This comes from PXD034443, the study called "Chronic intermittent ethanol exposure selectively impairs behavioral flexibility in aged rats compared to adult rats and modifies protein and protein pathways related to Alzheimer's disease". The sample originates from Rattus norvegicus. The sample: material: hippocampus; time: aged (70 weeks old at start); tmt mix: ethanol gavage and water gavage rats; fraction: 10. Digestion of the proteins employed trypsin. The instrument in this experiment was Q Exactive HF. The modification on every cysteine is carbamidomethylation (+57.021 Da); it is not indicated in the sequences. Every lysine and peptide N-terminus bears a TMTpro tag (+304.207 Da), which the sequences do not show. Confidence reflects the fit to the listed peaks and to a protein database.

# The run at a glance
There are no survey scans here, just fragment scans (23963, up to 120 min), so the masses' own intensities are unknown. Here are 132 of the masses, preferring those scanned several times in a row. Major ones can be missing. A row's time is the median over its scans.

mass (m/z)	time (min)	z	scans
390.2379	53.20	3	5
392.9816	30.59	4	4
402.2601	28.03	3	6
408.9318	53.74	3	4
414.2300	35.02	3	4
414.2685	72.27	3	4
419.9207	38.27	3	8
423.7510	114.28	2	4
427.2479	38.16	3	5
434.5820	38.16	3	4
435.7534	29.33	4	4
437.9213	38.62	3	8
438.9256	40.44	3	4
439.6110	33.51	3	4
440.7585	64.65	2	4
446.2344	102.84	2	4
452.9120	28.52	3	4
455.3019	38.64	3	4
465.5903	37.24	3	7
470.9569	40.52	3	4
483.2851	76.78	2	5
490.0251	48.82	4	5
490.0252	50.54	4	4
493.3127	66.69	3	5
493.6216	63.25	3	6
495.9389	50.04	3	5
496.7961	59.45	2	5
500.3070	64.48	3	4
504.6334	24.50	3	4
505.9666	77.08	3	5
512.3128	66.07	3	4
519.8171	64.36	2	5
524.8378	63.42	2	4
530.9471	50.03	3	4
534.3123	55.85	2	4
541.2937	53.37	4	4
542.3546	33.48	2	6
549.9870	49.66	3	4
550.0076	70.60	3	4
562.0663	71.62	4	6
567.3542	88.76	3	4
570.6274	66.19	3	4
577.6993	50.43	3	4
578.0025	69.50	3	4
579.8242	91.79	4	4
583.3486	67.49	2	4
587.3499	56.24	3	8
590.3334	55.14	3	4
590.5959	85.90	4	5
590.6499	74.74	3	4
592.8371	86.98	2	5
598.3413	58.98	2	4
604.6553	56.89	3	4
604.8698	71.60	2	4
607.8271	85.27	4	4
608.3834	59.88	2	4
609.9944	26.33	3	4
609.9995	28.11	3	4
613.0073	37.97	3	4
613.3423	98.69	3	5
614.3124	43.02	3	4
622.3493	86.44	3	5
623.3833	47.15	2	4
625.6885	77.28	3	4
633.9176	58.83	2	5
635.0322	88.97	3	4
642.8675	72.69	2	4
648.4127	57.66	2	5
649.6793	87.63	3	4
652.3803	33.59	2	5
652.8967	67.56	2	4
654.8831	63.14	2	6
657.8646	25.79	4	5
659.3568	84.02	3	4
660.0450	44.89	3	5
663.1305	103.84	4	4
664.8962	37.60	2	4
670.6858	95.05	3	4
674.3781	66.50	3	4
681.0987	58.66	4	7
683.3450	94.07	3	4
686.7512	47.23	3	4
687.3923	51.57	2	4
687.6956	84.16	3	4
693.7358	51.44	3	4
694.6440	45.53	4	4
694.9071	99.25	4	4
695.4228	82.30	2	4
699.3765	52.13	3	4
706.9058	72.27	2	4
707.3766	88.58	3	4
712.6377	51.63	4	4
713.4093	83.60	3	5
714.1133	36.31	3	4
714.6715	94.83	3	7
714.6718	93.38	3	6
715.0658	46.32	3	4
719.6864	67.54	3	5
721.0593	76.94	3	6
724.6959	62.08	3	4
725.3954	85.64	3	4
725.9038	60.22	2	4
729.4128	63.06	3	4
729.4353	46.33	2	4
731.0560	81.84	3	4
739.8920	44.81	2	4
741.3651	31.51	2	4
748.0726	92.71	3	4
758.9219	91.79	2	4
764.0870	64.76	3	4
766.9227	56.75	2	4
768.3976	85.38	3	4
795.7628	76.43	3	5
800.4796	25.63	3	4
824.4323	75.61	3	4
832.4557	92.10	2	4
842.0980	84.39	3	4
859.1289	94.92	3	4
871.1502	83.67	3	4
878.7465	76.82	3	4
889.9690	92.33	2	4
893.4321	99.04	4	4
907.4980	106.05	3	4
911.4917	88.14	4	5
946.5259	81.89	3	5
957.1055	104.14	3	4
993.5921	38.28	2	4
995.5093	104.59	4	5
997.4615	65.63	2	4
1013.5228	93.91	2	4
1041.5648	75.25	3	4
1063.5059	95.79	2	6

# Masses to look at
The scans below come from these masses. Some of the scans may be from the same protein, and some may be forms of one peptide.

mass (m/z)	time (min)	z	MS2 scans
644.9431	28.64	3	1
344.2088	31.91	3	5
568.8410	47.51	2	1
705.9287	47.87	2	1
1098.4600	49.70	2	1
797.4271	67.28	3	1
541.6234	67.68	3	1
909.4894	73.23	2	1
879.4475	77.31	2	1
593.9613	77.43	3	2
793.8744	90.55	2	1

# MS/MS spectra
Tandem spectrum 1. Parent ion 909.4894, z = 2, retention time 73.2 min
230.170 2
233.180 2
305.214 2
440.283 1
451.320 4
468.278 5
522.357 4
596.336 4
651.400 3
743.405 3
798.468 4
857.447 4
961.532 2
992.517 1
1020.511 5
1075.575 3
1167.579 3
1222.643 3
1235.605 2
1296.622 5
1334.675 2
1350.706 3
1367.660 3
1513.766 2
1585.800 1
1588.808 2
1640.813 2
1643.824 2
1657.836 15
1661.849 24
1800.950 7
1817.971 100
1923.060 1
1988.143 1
Top hit: YQFNYFEAK [99%]
Source protein: Hyaluronan and proteoglycan link protein 2 (Hapln2, Q9ESM2)
What each peak is:
305.214 whole tag
440.283 a1
451.320 y1
468.278 b1
522.357 y2
596.336 b2
651.400 y3
743.405 b3
798.468 y4
857.447 b4
961.532 y5
992.517 a5
1020.511 b5
1075.575 y6
1167.579 b6
1222.643 y7
1296.622 b7
1350.706 y8
1367.660 b8
1817.971 p

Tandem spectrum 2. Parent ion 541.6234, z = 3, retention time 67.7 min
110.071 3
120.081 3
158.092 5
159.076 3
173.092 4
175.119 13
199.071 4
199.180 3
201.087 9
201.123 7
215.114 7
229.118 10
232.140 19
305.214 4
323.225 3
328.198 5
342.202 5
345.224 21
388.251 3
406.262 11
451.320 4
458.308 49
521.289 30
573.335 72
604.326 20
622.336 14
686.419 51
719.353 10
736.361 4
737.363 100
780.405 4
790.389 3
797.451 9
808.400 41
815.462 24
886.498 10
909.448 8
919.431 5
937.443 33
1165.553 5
Top hit: TDTDAELDLIGR [99%]
Source protein: a variant or close relative of C-1-tetrahydrofolate synthase, cytoplasmic (Mthfd1, P27653)
What each peak is:
158.092 y1-NH3
173.092 int. AE-CO
175.119 y1
201.087 int. AE
201.123 int. LD-CO
215.114 y2-NH3
229.118 int. LD
232.140 y2
305.214 whole tag
328.198 y3-NH3
342.202 int. LDL
345.224 y3
406.262 b1
458.308 y4
521.289 b2
573.335 y5
604.326 b3-H2O
622.336 b3
686.419 y6
719.353 b4-H2O
737.363 b4
780.405 a5
790.389 b5-H2O
797.451 y7-H2O
808.400 b5
815.462 y7
886.498 y8
909.448 a6
919.431 b6-H2O
937.443 b6
1165.553 b8

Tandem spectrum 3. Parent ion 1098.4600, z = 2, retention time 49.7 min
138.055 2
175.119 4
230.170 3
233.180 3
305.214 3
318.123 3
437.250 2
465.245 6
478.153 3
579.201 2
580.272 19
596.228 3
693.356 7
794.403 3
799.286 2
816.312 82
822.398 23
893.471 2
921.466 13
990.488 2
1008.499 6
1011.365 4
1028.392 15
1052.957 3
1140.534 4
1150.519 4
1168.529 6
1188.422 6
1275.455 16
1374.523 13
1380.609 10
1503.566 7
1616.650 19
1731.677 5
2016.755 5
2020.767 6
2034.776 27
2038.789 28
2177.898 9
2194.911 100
Top hit: CDLEVSCPDGYTCCR [99%]
Source protein: Progranulin (Grn, P23785)
What each peak is:
175.119 y1
305.214 whole tag
318.123 y2-NH3
437.250 a1
465.245 b1
478.153 y3-NH3
579.201 y4-NH3
580.272 b2
596.228 y4
693.356 b3
794.403 a4
799.286 y6-NH3
816.312 y6
822.398 b4
893.471 a5
921.466 b5
990.488 b6-H2O
1008.499 b6
1011.365 y8-NH3
1028.392 y8
1140.534 a7
1150.519 b7-H2O
1168.529 b7
1188.422 y9
1275.455 y10
1374.523 y11
1380.609 b9
1503.566 y12
1616.650 y13
1731.677 y14

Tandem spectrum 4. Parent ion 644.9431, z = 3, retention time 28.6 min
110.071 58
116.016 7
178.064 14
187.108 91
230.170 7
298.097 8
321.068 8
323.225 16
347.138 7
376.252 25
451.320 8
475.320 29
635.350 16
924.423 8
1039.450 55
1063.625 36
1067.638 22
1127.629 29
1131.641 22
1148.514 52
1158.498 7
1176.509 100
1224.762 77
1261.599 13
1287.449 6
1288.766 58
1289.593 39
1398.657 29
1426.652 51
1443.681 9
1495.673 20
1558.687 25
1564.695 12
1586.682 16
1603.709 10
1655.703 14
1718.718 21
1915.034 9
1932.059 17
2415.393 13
Top hit: AVCCEDHIHCCPA [99%]
Source protein: Progranulin (Grn, P23785)
What each peak is:
110.071 H immonium
187.108 y2
298.097 int. HC
321.068 int. CC
347.138 y3
376.252 b1
475.320 b2
635.350 b3
924.423 b5
1039.450 b6
1148.514 a7
1158.498 b7-H2O
1176.509 b7
1261.599 a8
1289.593 b8
1398.657 a9
1426.652 b9
1558.687 a10
1586.682 b10

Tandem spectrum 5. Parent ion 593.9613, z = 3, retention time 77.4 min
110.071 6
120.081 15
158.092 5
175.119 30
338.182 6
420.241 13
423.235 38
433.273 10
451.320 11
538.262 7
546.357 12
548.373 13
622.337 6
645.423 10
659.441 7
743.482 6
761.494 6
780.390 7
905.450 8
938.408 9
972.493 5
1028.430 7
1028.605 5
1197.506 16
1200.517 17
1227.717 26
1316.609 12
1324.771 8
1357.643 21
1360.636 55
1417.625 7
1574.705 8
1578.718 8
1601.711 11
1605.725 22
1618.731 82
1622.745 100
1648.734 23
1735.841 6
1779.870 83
Top hit: DTTINEIEDTFR + a sodium ion in place of a proton (+21.982 Da) (site open) [90%]
Source protein: V-type proton ATPase subunit F (Atp6v1f, P50408)
What each peak is:
120.081 F immonium
158.092 y1-NH3
175.119 y1
420.241 b1
423.235 y3
538.262 y4
622.337 b3
780.390 y6
1028.430 y8-NH3
1357.643 b9
1360.636 y11
1779.870 p

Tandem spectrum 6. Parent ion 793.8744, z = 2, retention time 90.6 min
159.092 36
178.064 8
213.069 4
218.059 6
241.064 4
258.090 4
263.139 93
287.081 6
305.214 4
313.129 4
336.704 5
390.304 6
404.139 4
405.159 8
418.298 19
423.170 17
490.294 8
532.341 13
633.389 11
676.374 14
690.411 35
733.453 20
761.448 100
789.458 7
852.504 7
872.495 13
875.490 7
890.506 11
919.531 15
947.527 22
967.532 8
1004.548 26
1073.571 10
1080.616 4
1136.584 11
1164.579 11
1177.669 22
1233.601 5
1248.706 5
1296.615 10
Top hit: LNTGAWGCCPF [99%]
Source protein: Progranulin (Grn, P23785)
What each peak is:
159.092 W immonium
218.059 int. GC
258.090 int. CP
263.139 y2
305.214 whole tag
390.304 a1
404.139 int. WGC
405.159 y3-H2O
418.298 b1
423.170 y3
532.341 b2
633.389 b3
690.411 b4
733.453 a5
761.448 b5
919.531 a6
947.527 b6
1004.548 b7
1136.584 a8
1164.579 b8

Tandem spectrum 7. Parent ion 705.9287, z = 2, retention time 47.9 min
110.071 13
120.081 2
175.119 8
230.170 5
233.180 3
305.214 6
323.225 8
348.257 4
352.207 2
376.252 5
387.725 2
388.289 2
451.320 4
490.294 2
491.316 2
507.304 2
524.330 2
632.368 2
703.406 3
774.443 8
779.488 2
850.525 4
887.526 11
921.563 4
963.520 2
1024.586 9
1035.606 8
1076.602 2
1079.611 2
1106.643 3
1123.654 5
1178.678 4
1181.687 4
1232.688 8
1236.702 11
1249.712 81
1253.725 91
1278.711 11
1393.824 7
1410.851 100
Top hit: ANAAAALHVLR [99%]
Source protein: Ras and Rab interactor 1 (Rin1, P97680)
What each peak is:
110.071 H immonium
175.119 y1
305.214 whole tag
348.257 a1
376.252 b1
490.294 b2
507.304 y4-NH3
524.330 y4
632.368 b4
703.406 b5
774.443 b6
779.488 y7
850.525 y8
887.526 b7
921.563 y9
1024.586 b8
1035.606 y10
1123.654 b9
1410.851 p

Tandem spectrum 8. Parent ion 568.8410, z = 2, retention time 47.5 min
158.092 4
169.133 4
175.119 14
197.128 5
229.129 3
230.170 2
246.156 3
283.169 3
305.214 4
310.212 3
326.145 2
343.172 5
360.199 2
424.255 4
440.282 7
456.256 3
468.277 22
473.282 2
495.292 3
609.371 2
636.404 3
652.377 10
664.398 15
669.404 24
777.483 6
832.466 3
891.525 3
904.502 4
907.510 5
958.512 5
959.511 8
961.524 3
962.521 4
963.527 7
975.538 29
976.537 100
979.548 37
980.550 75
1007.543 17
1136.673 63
Top hit: YPVLNAR [99%]
Source protein: Hyaluronan and proteoglycan link protein 2 (Hapln2, Q9ESM2)
What each peak is:
158.092 y1-NH3
175.119 y1
229.129 y2-NH3
246.156 y2
305.214 whole tag
310.212 int. PVL
343.172 y3-NH3
360.199 y3
424.255 int. PVLN
440.282 a1
456.256 y4-NH3
468.277 b1
473.282 y4
495.292 int. PVLNA
636.404 a3
652.377 y6-NH3
664.398 b3
669.404 y6
777.483 b4
891.525 b5
1136.673 p

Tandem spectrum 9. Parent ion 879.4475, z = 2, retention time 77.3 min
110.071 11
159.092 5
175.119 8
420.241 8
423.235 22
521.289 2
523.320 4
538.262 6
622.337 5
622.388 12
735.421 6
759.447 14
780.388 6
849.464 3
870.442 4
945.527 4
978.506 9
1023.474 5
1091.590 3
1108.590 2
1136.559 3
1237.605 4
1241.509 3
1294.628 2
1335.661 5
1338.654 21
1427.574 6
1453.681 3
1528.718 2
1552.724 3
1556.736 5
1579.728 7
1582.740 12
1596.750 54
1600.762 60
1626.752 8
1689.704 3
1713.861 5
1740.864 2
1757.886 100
Relative to scan 5, the neutral mass is about 21.98 Da lighter. The peaks in common include scan 5's b1, b3, y1, y3, y4 and y6. Moved by the same mass: scan 5's b9 to 1335.661, y11 to 1338.654.
Top hit: DTTINEIEDTFR [99%]
Source protein: V-type proton ATPase subunit F (Atp6v1f, P50408)
What each peak is:
175.119 y1
420.241 b1
423.235 y3
521.289 b2
538.262 y4
622.337 b3
735.421 b4
780.388 y6
849.464 b5
870.442 p-H2O 2+
978.506 b6
1023.474 y8
1091.590 b7
1136.559 y9
1237.605 y10
1335.661 b9
1338.654 y11
1757.886 p
Probable co-eluting peptide: AFVHWYVGEGMEEGEFSEAR (3+, m/z 878.75): b2 523.320, b3 622.388, b4 759.447, b5 945.527, b6 1108.590, y11 1241.509, y13 1427.574, y15 1689.704

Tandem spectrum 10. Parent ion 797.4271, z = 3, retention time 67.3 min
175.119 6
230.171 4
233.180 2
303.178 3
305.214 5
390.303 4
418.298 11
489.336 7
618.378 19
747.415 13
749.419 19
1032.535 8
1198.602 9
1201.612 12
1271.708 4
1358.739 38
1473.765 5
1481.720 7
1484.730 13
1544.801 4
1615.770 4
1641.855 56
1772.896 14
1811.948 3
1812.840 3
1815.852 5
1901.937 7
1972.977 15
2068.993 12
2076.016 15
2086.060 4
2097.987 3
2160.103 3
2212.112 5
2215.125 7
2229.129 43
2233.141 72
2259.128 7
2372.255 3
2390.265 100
Top hit: no reliable match

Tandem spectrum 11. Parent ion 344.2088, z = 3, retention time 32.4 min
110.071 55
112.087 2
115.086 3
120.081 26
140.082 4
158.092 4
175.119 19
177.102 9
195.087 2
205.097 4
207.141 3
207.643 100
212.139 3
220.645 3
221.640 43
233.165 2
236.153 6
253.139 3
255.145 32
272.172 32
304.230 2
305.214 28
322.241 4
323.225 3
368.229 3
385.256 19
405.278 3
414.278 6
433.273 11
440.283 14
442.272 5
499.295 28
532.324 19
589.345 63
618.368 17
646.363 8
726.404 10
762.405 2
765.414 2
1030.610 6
Top hit: unknown

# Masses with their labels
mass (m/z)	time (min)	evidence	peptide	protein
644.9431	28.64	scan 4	AVCCEDHIHCCPA	Grn
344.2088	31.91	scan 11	unknown	-
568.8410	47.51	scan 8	YPVLNAR	Hapln2
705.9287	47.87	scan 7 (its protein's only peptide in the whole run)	ANAAAALHVLR	Rin1 (rests on one peptide)
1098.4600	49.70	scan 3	CDLEVSCPDGYTCCR	Grn
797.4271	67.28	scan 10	unknown	-
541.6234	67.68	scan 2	TDTDAELDLIGR	a variant or close relative of Mthfd1
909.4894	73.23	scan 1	YQFNYFEAK	Hapln2
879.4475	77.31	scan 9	DTTINEIEDTFR	Atp6v1f
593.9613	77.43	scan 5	DTTINEIEDTFR, carrying a sodium ion in place of a proton (+21.982 Da) at an undetermined site	Atp6v1f
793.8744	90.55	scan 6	LNTGAWGCCPF	Grn

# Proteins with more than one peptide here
- Scans 1 and 8: 2 peptides of Hyaluronan and proteoglycan link protein 2 (Hapln2, Q9ESM2). These scans cover residues 160-168 and 207-213 of its 341 residues.
- Scans 3, 4 and 6: 3 peptides of Progranulin (Grn, P23785). These scans cover residues 281-306 and 309-321 of its 588 residues.